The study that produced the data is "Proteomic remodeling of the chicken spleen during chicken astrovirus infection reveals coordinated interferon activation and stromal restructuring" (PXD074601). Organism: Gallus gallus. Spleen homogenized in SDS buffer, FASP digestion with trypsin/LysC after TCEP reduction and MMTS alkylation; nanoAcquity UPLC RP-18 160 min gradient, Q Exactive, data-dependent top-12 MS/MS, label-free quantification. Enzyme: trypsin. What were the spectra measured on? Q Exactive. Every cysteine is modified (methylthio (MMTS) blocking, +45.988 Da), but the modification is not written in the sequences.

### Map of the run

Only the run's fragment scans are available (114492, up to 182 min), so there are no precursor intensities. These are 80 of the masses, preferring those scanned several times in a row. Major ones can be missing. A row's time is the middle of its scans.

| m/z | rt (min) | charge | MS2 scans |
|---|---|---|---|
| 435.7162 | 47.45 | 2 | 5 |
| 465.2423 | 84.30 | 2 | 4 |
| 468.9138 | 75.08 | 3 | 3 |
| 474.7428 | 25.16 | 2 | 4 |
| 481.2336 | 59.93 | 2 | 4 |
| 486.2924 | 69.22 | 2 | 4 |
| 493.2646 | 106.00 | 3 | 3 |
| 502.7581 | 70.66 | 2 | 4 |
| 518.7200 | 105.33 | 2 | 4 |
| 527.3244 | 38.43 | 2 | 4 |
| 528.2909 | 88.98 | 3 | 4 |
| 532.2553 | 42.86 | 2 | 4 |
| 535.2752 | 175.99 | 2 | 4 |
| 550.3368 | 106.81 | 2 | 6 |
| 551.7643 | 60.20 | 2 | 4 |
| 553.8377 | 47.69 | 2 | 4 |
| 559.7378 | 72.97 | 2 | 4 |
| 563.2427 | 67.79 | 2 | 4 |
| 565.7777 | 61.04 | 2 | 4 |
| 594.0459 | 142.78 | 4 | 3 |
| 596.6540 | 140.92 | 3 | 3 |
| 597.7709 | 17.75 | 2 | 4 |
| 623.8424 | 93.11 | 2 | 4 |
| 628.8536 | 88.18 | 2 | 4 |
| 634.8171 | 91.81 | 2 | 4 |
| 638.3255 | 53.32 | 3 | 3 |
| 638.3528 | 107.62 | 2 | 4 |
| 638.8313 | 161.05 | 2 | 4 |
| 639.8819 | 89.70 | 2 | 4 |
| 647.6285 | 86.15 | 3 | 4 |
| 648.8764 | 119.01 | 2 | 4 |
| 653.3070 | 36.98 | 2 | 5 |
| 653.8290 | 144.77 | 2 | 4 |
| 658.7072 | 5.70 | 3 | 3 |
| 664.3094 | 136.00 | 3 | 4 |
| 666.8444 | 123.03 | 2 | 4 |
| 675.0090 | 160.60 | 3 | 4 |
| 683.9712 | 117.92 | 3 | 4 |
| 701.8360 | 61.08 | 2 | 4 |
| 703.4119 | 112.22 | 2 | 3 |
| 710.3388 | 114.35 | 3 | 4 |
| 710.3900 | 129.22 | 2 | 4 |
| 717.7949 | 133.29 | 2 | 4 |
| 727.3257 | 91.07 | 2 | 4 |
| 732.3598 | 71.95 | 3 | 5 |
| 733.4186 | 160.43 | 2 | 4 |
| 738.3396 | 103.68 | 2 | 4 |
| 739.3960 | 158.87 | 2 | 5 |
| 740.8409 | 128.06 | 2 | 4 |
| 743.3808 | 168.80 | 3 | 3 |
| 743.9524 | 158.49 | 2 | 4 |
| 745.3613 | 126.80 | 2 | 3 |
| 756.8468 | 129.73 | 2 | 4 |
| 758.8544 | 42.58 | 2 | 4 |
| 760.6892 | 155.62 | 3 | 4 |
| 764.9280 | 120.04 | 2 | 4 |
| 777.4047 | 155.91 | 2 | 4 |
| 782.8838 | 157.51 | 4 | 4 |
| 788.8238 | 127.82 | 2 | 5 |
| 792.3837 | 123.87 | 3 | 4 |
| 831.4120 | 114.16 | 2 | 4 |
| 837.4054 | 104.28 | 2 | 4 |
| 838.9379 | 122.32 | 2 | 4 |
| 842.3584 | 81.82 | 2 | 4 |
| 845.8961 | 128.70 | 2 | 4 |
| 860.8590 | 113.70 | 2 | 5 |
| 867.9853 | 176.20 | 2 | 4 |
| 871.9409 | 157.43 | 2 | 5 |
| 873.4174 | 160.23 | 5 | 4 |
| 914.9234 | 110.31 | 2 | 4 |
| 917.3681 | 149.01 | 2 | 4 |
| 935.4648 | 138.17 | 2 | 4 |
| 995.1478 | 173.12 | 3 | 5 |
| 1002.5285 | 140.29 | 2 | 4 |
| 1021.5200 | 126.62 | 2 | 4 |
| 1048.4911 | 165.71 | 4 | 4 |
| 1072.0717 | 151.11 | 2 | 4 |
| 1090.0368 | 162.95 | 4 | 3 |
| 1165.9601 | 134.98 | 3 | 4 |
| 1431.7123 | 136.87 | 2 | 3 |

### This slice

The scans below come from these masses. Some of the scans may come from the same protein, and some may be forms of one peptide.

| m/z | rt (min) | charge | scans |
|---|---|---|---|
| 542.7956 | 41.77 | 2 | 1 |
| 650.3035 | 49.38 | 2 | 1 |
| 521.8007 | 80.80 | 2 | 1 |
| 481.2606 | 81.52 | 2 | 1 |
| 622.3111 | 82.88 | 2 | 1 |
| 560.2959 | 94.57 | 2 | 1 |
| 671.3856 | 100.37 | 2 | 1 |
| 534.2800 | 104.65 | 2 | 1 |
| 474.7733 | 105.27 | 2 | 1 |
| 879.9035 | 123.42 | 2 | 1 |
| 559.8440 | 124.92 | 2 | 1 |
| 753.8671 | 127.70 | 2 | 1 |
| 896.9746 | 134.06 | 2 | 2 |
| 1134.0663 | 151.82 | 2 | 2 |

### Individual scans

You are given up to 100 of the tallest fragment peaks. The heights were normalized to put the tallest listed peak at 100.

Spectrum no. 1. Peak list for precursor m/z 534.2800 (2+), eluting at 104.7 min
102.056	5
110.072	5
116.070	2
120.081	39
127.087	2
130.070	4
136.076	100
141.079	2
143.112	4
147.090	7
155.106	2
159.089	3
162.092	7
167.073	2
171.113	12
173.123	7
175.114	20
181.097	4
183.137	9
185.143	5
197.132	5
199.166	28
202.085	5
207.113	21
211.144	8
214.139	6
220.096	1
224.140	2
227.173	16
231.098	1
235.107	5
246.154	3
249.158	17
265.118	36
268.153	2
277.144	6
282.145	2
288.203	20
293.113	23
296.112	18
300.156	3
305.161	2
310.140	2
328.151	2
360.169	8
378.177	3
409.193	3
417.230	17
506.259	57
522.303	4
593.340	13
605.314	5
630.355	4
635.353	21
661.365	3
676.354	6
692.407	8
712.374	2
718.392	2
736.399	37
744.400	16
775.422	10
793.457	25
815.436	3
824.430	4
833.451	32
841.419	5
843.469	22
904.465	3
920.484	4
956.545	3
Assignments: 246.154: y2 +AR, 635.353: y5 +EFL, 736.399: y6 +T, 833.451: y7 +P, 417.230: y7++, 920.484: y8 +S, 235.107: b2 +FS, 718.392: y6-H2O, 815.436: y7-H2O, 207.113: a2, 310.140: PTE-H2O internal, 328.151: PTE internal, 102.056: Imm-E, 120.081: Imm-F
Candidates:
1) FSPTEFLAR (confidence 99%)
Protein: Leucine rich pentatricopeptide repeat containing (LRPPRC, A0A8V0ZKH6)

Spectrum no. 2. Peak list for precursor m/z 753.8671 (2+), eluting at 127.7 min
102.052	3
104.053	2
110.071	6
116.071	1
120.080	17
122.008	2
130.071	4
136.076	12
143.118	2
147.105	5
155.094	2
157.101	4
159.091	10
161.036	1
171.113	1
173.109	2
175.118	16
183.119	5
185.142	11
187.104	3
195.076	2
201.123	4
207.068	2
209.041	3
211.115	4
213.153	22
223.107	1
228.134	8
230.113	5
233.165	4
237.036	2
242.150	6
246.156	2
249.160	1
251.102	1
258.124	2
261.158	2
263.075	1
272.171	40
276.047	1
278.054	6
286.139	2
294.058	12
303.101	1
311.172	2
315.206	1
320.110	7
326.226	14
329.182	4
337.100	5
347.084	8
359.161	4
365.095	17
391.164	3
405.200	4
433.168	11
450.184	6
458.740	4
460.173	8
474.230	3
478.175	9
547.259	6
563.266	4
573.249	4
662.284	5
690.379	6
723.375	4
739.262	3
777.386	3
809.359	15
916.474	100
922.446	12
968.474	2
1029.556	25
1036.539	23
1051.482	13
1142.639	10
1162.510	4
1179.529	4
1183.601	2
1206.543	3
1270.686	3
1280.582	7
Assignments: 175.118: y1 +R, 690.379: y6, 916.474: y8 +PE, 458.740: y8++, 1029.556: y9 +L, 1142.639: y10 +L, 1270.686: y12 +GA, 237.036: b2 +SC, 294.058: b3 +G, 365.095: b4 +A, 478.175: b5 +L, 276.047: b3-H2O, 347.084: b4-H2O, 460.173: b5-H2O, 573.249: b6-H2O, 209.041: a2, 337.100: a4, 450.184: a5, 242.150: GAL internal
Candidates:
1) SCGALLPEVLSSER (confidence 99%)
Protein: Leucine rich pentatricopeptide repeat containing (LRPPRC, A0A8V0ZKH6)
Probable co-eluting peptide: LNTQEIFDDWAR (2+), giving 228.134: b2, 246.156: y2, 329.182: b3, 547.259: y4, 662.284: y5, 809.359: y6, 922.446: y7, 1051.482: y8, 1280.582: y10

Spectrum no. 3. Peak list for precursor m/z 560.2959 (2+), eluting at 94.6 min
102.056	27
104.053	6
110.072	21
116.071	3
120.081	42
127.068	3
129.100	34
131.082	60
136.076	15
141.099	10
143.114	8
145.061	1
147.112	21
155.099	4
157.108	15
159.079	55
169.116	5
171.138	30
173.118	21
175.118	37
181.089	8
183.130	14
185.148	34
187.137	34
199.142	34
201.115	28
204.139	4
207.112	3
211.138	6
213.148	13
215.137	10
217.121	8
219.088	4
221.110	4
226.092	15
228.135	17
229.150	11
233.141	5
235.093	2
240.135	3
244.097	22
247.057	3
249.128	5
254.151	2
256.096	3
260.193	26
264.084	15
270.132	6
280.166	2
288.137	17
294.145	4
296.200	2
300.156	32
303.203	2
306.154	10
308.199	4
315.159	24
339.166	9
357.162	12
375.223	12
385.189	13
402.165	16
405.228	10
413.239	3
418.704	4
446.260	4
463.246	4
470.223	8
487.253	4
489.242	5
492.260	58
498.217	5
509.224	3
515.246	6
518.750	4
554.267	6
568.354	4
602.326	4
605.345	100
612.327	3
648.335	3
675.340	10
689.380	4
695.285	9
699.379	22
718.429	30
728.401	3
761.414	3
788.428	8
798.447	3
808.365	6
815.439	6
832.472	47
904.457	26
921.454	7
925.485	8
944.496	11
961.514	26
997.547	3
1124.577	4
Assignments: 175.118: y1 +R, 405.228: y3 +VM, 492.260: y4 +S, 605.345: y5 +L, 718.429: y6 +I, 832.472: y7 +N, 961.514: y8 +E, 402.165: b4, 515.246: b5 +I, 157.108: y1-H2O, 815.439: y7-NH3, 944.496: y8-NH3, 498.217: b5-NH3, 131.082: a2, 487.253: a5, 102.056: Imm-E, 104.053: Imm-M
Candidates:
1) SAENILSVMR (confidence 99%)
Protein: Leucine rich pentatricopeptide repeat containing (LRPPRC, A0A8V0ZKH6)

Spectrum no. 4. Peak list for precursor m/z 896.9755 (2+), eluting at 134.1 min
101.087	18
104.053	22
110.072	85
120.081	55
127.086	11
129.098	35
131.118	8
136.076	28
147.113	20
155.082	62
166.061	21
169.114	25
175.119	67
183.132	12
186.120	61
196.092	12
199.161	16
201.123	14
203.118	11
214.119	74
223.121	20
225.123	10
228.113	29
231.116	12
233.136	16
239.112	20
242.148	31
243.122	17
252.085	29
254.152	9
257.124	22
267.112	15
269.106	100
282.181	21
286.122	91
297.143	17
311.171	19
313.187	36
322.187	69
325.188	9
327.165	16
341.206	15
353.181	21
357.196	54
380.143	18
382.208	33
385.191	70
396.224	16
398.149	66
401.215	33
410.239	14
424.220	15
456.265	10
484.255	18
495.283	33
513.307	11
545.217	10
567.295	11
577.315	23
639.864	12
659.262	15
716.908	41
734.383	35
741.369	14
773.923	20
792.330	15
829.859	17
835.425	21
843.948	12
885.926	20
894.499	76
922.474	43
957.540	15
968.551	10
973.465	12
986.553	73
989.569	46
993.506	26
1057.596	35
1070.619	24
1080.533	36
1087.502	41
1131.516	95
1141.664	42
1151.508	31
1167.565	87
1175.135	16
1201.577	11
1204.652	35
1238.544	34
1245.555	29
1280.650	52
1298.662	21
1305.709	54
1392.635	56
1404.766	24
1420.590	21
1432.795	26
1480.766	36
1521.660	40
Assignments: 175.119: y1 +R, 322.187: y2 +F, 734.383: y6, 835.425: y7 +T, 993.506: y9 +AS, 1080.533: y10 +S, 1167.565: y11 +S, 1280.650: y12 +L, 1480.766: y14 +SL, 214.119: b2 +NV, 313.187: b3 +V, 513.307: b5 +SL, 382.208: b4-H2O, 120.081: Imm-F
Candidates:
1) NVVSLLSSASTPSIDFR (confidence 99%)
Protein: Leucine rich pentatricopeptide repeat containing (LRPPRC, A0A8V0ZKH6)

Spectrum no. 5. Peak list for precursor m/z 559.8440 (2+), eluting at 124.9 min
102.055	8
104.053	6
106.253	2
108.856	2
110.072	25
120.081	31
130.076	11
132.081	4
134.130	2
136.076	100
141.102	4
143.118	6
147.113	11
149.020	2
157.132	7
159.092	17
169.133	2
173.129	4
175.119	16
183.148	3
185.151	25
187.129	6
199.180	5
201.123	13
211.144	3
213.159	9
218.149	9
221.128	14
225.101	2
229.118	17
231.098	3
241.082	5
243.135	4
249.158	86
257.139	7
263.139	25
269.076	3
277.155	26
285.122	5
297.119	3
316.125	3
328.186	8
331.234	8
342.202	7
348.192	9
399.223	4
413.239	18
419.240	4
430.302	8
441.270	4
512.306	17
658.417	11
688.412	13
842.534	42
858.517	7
Assignments: 147.113: y1 +K, 218.149: y2 +A, 331.234: y3 +L, 430.302: y4 +V, 658.417: y6 +VE, 842.534: y8 +AL, 277.155: b2 +YI, 348.192: b3 +A, 201.123: y2-NH3, 249.158: a2, 213.159: LV internal, 229.118: VE internal, 328.186: VEV internal, 342.202: LVE internal, 413.239: ALVE internal, 441.270: LVEV internal, 102.055: Imm-E, 136.076: Imm-Y
Candidates:
1) YIALVEVLAK (confidence 99%)
Protein: Leucine rich pentatricopeptide repeat containing (LRPPRC, A0A8V0ZKH6)

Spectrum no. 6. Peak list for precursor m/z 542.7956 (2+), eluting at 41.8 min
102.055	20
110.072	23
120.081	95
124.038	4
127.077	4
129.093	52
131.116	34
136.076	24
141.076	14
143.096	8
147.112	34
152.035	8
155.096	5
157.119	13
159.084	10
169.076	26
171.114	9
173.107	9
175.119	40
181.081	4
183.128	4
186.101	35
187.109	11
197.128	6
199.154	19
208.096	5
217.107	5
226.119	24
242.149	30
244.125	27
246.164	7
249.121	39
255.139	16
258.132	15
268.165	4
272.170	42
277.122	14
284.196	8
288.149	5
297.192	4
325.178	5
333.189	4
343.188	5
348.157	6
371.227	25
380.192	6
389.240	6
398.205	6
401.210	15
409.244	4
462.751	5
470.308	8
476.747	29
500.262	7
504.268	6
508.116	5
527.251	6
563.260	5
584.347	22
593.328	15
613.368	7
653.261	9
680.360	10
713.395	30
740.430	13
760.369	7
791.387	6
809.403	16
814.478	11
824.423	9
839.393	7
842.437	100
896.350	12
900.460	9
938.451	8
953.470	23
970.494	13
Assignments: 175.119: y1 +R, 272.170: y2 +P, 470.308: y4 +VV, 584.347: y5 +N, 713.395: y6 +E, 842.437: y7 +E, 970.494: y8 +Q, 242.149: b2 +IQ, 824.423: y7-H2O, 953.470: y8-NH3, 476.747: y8-H2O++, 102.055: Imm-E
Candidates:
1) IQEENVVPR selected as M+1 (confidence 99%)
Protein: Leucine rich pentatricopeptide repeat containing (LRPPRC, A0A8V0ZKH6)

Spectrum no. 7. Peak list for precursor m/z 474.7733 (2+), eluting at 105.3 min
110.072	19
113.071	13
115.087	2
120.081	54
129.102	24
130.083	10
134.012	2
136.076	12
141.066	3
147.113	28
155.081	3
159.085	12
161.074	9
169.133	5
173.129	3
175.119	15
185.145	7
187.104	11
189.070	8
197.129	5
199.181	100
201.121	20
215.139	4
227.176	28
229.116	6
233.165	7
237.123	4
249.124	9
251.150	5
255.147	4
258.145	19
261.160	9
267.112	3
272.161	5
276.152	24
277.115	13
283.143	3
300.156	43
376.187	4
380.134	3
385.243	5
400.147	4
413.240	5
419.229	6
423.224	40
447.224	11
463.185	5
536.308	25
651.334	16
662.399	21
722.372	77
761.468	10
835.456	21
Assignments: 147.113: y1 +K, 423.224: y3 +FE, 536.308: y4 +I, 651.334: y5 +D, 722.372: y6 +A, 835.456: y7 +L, 227.176: b2 +LL, 413.240: b4 +AD, 129.102: y1-H2O, 258.145: y2-H2O, 199.181: a2, 385.243: a4, 233.165: IF-CO internal, 261.160: IF internal, 300.156: LAD internal, 376.187: DIF internal, 447.224: ADIF internal, 120.081: Imm-F
Candidates:
1) LLADIFEK (confidence 99%)
Protein: Leucine rich pentatricopeptide repeat containing (LRPPRC, A0A8V0ZKH6)

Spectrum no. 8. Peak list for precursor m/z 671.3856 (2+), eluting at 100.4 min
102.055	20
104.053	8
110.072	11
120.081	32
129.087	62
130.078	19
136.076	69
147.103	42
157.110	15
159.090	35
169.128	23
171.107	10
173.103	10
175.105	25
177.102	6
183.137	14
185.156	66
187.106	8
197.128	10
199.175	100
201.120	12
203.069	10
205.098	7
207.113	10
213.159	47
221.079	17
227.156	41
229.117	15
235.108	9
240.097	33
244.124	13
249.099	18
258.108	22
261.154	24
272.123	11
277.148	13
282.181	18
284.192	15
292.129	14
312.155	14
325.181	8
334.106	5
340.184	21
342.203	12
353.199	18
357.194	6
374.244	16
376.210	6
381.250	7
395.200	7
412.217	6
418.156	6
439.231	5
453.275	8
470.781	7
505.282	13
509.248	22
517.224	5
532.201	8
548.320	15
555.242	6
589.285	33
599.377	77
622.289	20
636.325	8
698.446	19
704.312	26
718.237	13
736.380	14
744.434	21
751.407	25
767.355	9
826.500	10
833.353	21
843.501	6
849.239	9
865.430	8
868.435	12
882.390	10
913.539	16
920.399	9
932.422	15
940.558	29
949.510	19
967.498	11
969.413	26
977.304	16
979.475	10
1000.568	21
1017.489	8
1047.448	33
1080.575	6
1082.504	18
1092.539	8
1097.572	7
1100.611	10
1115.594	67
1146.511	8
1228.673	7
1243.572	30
Assignments: 599.377: y5, 698.446: y6 +V, 826.500: y7 +Q, 913.539: y8 +S, 1000.568: y9 +S, 1115.594: y10 +D, 1228.673: y11 +L, 342.203: b3 +LLD, 102.055: Imm-E
Candidates:
1) LLDSSQVPELIK (confidence 90%)
Protein: Leucine rich pentatricopeptide repeat containing (LRPPRC, A0A8V0ZKH6)

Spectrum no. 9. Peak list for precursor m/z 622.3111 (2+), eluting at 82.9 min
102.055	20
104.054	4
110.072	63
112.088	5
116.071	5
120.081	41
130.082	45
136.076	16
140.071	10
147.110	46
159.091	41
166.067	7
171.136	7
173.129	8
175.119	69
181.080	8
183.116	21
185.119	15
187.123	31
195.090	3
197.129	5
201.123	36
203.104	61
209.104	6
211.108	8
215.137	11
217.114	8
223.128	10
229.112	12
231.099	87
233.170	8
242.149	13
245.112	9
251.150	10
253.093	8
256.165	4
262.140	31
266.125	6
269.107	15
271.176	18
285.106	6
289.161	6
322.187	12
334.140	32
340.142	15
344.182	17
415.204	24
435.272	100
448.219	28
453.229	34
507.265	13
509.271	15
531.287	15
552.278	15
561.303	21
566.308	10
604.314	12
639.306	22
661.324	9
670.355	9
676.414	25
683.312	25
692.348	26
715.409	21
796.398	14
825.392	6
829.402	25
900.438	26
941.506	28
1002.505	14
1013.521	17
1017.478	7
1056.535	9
Assignments: 262.140: y2 +DK, 448.219: y3 +W, 561.303: y4 +I, 692.348: y5 +M, 829.402: y6 +H, 415.204: y6++, 900.438: y7 +A, 1013.521: y8 +L, 507.265: y8++, 231.099: b2 +TE, 344.182: b3 +L, 552.278: b5 +AH, 683.312: b6 +M, 796.398: b7 +I, 245.112: y2-NH3, 203.104: a2, 322.187: LAH internal, 340.142: AHM internal, 453.229: LAHM internal, 102.055: Imm-E, 104.054: Imm-M, 110.072: Imm-H, 159.091: Imm-W
Candidates:
1) TELAHMIWDK (confidence 99%)
Protein: Leucine rich pentatricopeptide repeat containing (LRPPRC, A0A8V0ZKH6)
Probable co-eluting peptide: EVVVIHQDPEALENIR (3+), giving 175.119: y1, 531.287: y4, 715.409: y6, 941.506: y8, 1056.535: y9

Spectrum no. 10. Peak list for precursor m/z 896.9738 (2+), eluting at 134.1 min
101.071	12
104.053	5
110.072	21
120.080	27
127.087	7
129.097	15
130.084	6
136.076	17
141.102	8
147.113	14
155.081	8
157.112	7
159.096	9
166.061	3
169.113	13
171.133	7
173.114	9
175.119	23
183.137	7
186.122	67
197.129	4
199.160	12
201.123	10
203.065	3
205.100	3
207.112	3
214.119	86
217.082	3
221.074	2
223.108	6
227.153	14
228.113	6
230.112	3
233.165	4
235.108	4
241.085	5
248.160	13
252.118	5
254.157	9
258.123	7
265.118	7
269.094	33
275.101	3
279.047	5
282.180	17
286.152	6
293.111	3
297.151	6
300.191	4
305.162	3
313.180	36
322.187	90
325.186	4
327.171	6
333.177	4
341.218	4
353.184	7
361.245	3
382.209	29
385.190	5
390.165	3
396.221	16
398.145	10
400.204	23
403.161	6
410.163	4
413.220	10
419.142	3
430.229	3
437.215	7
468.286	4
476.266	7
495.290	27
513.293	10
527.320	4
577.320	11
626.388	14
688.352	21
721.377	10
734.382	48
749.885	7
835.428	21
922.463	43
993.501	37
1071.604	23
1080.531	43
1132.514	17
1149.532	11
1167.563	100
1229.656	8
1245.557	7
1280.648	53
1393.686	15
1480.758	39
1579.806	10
The same precursor as scan 4 and at about the same time. Recurring here: that scan's y2, y6, y7, y9, y10, y11, y12 and y14.
Assignments: 175.119: y1 +R, 322.187: y2 +F, 437.215: y3 +D, 734.382: y6 +PSI, 835.428: y7 +T, 922.463: y8 +S, 993.501: y9 +A, 1080.531: y10 +S, 1167.563: y11 +S, 1280.648: y12 +L, 1480.758: y14 +SL, 214.119: b2 +NV, 626.388: b6, 305.162: y2-NH3, 382.209: b4-H2O, 495.290: b5-H2O, 186.122: a2, 201.123: SL internal, 282.180: VSL-H2O internal, 300.191: VSL internal, 120.080: Imm-F
Candidates:
1) NVVSLLSSASTPSIDFR (confidence 99%)
Protein: Leucine rich pentatricopeptide repeat containing (LRPPRC, A0A8V0ZKH6)

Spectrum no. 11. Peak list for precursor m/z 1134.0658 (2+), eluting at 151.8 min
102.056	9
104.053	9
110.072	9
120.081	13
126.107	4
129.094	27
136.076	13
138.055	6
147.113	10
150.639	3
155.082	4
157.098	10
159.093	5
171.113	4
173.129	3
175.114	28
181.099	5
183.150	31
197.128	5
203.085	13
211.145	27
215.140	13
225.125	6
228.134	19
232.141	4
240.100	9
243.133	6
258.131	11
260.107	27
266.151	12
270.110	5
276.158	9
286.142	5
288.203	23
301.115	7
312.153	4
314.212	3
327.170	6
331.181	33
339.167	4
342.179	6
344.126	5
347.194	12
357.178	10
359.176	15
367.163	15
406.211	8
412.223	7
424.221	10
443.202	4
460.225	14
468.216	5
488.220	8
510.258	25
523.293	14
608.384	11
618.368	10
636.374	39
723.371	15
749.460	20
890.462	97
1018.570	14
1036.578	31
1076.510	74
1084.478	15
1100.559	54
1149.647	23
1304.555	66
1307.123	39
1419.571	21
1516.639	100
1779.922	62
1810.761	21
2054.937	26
Assignments: 147.113: y1 +K, 276.158: y2 +E, 347.194: y3 +A, 510.258: y4 +Y, 723.371: y6 +NV, 1036.578: y9 +SLL, 1149.647: y10 +L, 1779.922: y16, 890.462: y16++, 203.085: b2 +MA, 260.107: b3 +G, 359.176: b4 +V, 488.220: b5 +E, 1018.570: y9-H2O, 331.181: a4, 460.225: a5, 228.134: AGV internal, 270.110: GPD internal, 286.142: GVE internal, 357.178: AGVE internal, 367.163: PGPD internal, 102.056: Imm-E, 104.053: Imm-M, 136.076: Imm-Y
Candidates:
1) MAGVEPGPDTYLSLLNVYAEK (confidence 99%)
Protein: Leucine rich pentatricopeptide repeat containing (LRPPRC, A0A8V0ZKH6)

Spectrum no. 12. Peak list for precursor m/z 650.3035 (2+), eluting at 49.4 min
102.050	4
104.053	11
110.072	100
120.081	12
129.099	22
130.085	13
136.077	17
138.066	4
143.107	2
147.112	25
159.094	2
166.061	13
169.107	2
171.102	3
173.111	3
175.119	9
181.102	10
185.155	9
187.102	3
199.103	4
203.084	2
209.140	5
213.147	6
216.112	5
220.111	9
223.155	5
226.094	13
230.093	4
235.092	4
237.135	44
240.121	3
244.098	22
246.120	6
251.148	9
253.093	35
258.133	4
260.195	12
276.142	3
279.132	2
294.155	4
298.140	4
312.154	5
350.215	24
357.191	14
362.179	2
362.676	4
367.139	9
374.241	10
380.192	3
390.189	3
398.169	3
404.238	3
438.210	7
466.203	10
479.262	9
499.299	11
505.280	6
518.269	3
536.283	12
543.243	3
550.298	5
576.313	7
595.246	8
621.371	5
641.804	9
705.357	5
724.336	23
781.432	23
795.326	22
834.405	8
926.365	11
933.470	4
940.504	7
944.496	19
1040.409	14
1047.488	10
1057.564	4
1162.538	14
Assignments: 147.112: y1 +K, 260.195: y2 +L, 374.241: y3 +N, 505.280: y4 +M, 576.313: y5 +A, 705.357: y6 +E, 834.405: y7 +E, 933.470: y8 +V, 1162.538: y10 +DN, 253.093: b2 +HD, 367.139: b3 +N, 466.203: b4 +V, 595.246: b5 +E, 795.326: b7 +EA, 398.169: b7++, 926.365: b8 +M, 1040.409: b9 +N, 130.085: y1-NH3, 438.210: a4, 203.084: AM internal, 104.053: Imm-M, 110.072: Imm-H
Candidates:
1) HDNVEEAMNLK (confidence 99%)
Protein: Leucine rich pentatricopeptide repeat containing (LRPPRC, A0A8V0ZKH6)

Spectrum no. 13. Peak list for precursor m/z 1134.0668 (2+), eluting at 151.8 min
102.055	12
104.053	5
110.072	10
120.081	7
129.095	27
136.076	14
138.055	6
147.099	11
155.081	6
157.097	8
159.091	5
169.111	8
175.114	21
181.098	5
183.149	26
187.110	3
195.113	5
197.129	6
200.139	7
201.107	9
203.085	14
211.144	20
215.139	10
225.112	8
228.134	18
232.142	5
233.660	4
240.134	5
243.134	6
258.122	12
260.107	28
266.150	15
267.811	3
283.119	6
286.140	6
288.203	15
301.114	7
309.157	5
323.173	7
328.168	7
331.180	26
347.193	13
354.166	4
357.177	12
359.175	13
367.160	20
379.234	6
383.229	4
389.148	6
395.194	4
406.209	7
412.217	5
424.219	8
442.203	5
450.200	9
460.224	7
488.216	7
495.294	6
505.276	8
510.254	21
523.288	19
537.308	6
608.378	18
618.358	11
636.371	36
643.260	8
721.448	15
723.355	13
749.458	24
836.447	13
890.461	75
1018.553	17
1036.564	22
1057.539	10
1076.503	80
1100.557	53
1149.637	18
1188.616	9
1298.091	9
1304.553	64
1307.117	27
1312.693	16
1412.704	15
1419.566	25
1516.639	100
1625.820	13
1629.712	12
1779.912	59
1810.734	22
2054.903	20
Same precursor as scan 11 and at about the same time. Shared peaks include that scan's b5, y3, y4, y6, y9, y10, y16 and y16++.
Assignments: 347.193: y3 +AEK, 510.254: y4 +Y, 723.355: y6 +NV, 836.447: y7 +L, 1036.564: y9 +SL, 1149.637: y10 +L, 1312.693: y11 +Y, 1625.820: y14 +PDT, 1779.912: y16 +PG, 890.461: y16++, 203.085: b2 +MA, 260.107: b3 +G, 359.175: b4 +V, 488.216: b5 +E, 1018.553: y9-H2O, 331.180: a4, 460.224: a5, 228.134: AGV internal, 286.140: GVE internal, 357.177: AGVE internal, 367.160: PGPD internal, 102.055: Imm-E, 104.053: Imm-M, 136.076: Imm-Y
Candidates:
1) MAGVEPGPDTYLSLLNVYAEK (confidence 99%)
Protein: Leucine rich pentatricopeptide repeat containing (LRPPRC, A0A8V0ZKH6)

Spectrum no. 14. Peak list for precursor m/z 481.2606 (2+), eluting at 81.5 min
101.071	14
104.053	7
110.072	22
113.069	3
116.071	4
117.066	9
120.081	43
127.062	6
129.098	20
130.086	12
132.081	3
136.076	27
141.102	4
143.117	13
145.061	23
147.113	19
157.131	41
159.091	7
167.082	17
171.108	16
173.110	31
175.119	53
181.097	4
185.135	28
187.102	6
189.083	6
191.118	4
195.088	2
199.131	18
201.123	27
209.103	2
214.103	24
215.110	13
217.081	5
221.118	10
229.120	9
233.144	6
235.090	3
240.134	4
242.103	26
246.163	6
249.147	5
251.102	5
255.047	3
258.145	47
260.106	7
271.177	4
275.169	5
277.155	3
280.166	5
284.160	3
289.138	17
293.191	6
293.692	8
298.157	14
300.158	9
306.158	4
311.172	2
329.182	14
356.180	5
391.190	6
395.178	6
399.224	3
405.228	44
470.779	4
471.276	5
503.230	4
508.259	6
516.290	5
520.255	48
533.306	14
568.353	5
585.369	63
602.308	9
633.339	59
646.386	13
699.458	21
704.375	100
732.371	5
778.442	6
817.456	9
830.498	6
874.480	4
Assignments: 175.119: y1 +R, 306.158: y2 +M, 405.228: y3 +V, 520.255: y4 +D, 633.339: y5 +I, 704.375: y6 +A, 817.456: y7 +L, 874.480: y8 +G, 145.061: b2 +SG, 258.145: b3 +L, 329.182: b4 +A, 503.230: y4-NH3, 240.134: b3-H2O, 311.172: b4-H2O, 117.066: a2, 300.158: AID internal, 399.224: AIDV internal, 104.053: Imm-M
Candidates:
1) SGLAIDVMR (confidence 99%)
Protein: Leucine rich pentatricopeptide repeat containing (LRPPRC, A0A8V0ZKH6)

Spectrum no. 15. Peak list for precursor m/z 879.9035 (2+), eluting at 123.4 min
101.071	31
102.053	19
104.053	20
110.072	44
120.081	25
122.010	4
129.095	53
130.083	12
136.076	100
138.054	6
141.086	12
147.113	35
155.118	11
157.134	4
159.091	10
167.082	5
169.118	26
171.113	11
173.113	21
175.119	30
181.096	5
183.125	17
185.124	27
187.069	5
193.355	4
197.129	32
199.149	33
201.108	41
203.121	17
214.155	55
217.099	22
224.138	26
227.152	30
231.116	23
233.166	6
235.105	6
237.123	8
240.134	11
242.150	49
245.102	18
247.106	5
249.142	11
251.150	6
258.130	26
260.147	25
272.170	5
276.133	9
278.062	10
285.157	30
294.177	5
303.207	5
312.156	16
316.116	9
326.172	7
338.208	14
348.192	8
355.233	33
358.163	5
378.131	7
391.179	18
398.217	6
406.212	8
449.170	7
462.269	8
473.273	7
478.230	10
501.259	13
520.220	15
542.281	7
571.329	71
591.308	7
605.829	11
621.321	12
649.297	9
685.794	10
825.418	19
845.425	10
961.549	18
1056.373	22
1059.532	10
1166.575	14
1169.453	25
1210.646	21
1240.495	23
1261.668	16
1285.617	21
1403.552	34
Assignments: 147.113: y1 +K, 406.212: y3 +MQ, 649.297: y5 +EN, 1056.373: y8 +CEE, 1169.453: y9 +L, 1240.495: y10 +A, 1403.552: y11 +Y, 242.150: b2 +QL, 355.233: b3 +I, 224.138: b2-H2O, 338.208: b3-NH3, 571.329: b5-H2O, 101.071: a1, 214.155: a2, 348.192: IYA internal, 102.053: Imm-E, 104.053: Imm-M, 136.076: Imm-Y
Candidates:
1) QLIYALCEEENMQK selected as M+1 (confidence 99%)
Protein: Leucine rich pentatricopeptide repeat containing (LRPPRC, A0A8V0ZKH6)

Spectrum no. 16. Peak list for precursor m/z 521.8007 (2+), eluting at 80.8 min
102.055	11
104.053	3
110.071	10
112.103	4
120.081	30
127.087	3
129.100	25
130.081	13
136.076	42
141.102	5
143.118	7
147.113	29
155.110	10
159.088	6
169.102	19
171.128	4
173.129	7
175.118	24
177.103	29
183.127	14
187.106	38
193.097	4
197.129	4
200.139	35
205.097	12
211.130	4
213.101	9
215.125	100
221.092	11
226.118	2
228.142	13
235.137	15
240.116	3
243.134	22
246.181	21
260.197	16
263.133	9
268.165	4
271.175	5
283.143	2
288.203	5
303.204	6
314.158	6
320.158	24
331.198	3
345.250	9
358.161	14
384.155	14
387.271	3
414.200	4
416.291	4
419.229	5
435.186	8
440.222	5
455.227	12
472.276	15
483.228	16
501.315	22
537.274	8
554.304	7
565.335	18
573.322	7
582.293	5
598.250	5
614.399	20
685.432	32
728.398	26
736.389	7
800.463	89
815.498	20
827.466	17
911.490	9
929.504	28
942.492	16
Assignments: 175.118: y1 +R, 288.203: y2 +L, 387.271: y3 +V, 501.315: y4 +N, 614.399: y5 +I, 685.432: y6 +A, 800.463: y7 +D, 929.504: y8 +E, 243.134: b2 +LE, 358.161: b3 +D, 271.175: y2-NH3, 911.490: y8-H2O, 414.200: DAIN internal, 102.055: Imm-E
Candidates:
1) LEDAINVLR (confidence 99%)
Protein: Leucine rich pentatricopeptide repeat containing (LRPPRC, A0A8V0ZKH6)

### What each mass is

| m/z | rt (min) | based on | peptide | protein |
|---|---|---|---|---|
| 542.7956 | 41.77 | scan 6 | IQEENVVPR selected as M+1 | LRPPRC |
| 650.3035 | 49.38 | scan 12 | HDNVEEAMNLK | LRPPRC |
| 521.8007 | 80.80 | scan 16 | LEDAINVLR | LRPPRC |
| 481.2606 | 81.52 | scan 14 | SGLAIDVMR | LRPPRC |
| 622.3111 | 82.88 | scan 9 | TELAHMIWDK | LRPPRC |
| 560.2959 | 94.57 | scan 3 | SAENILSVMR | LRPPRC |
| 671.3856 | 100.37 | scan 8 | LLDSSQVPELIK | LRPPRC |
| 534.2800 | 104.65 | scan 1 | FSPTEFLAR | LRPPRC |
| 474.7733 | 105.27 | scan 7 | LLADIFEK | LRPPRC |
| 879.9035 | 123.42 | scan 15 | QLIYALCEEENMQK selected as M+1 | LRPPRC |
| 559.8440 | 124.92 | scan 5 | YIALVEVLAK | LRPPRC |
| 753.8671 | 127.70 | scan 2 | SCGALLPEVLSSER | LRPPRC |
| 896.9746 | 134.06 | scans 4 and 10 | NVVSLLSSASTPSIDFR | LRPPRC |
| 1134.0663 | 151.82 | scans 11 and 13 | MAGVEPGPDTYLSLLNVYAEK | LRPPRC |

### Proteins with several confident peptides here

- Scans 1, 2, 3, 4, 5, 6, 7, 8, 9, 10, 11, 12, 13, 14, 15 and 16: 14 peptides of Leucine rich pentatricopeptide repeat containing (LRPPRC, A0A8V0ZKH6). These scans cover residues 159-182, 209-217, 280-310, 449-457, 552-568, 659-670, 717-730, 757-767, 784-793, 797-805, 1013-1021 and 1027-1034 of its 1418 residues.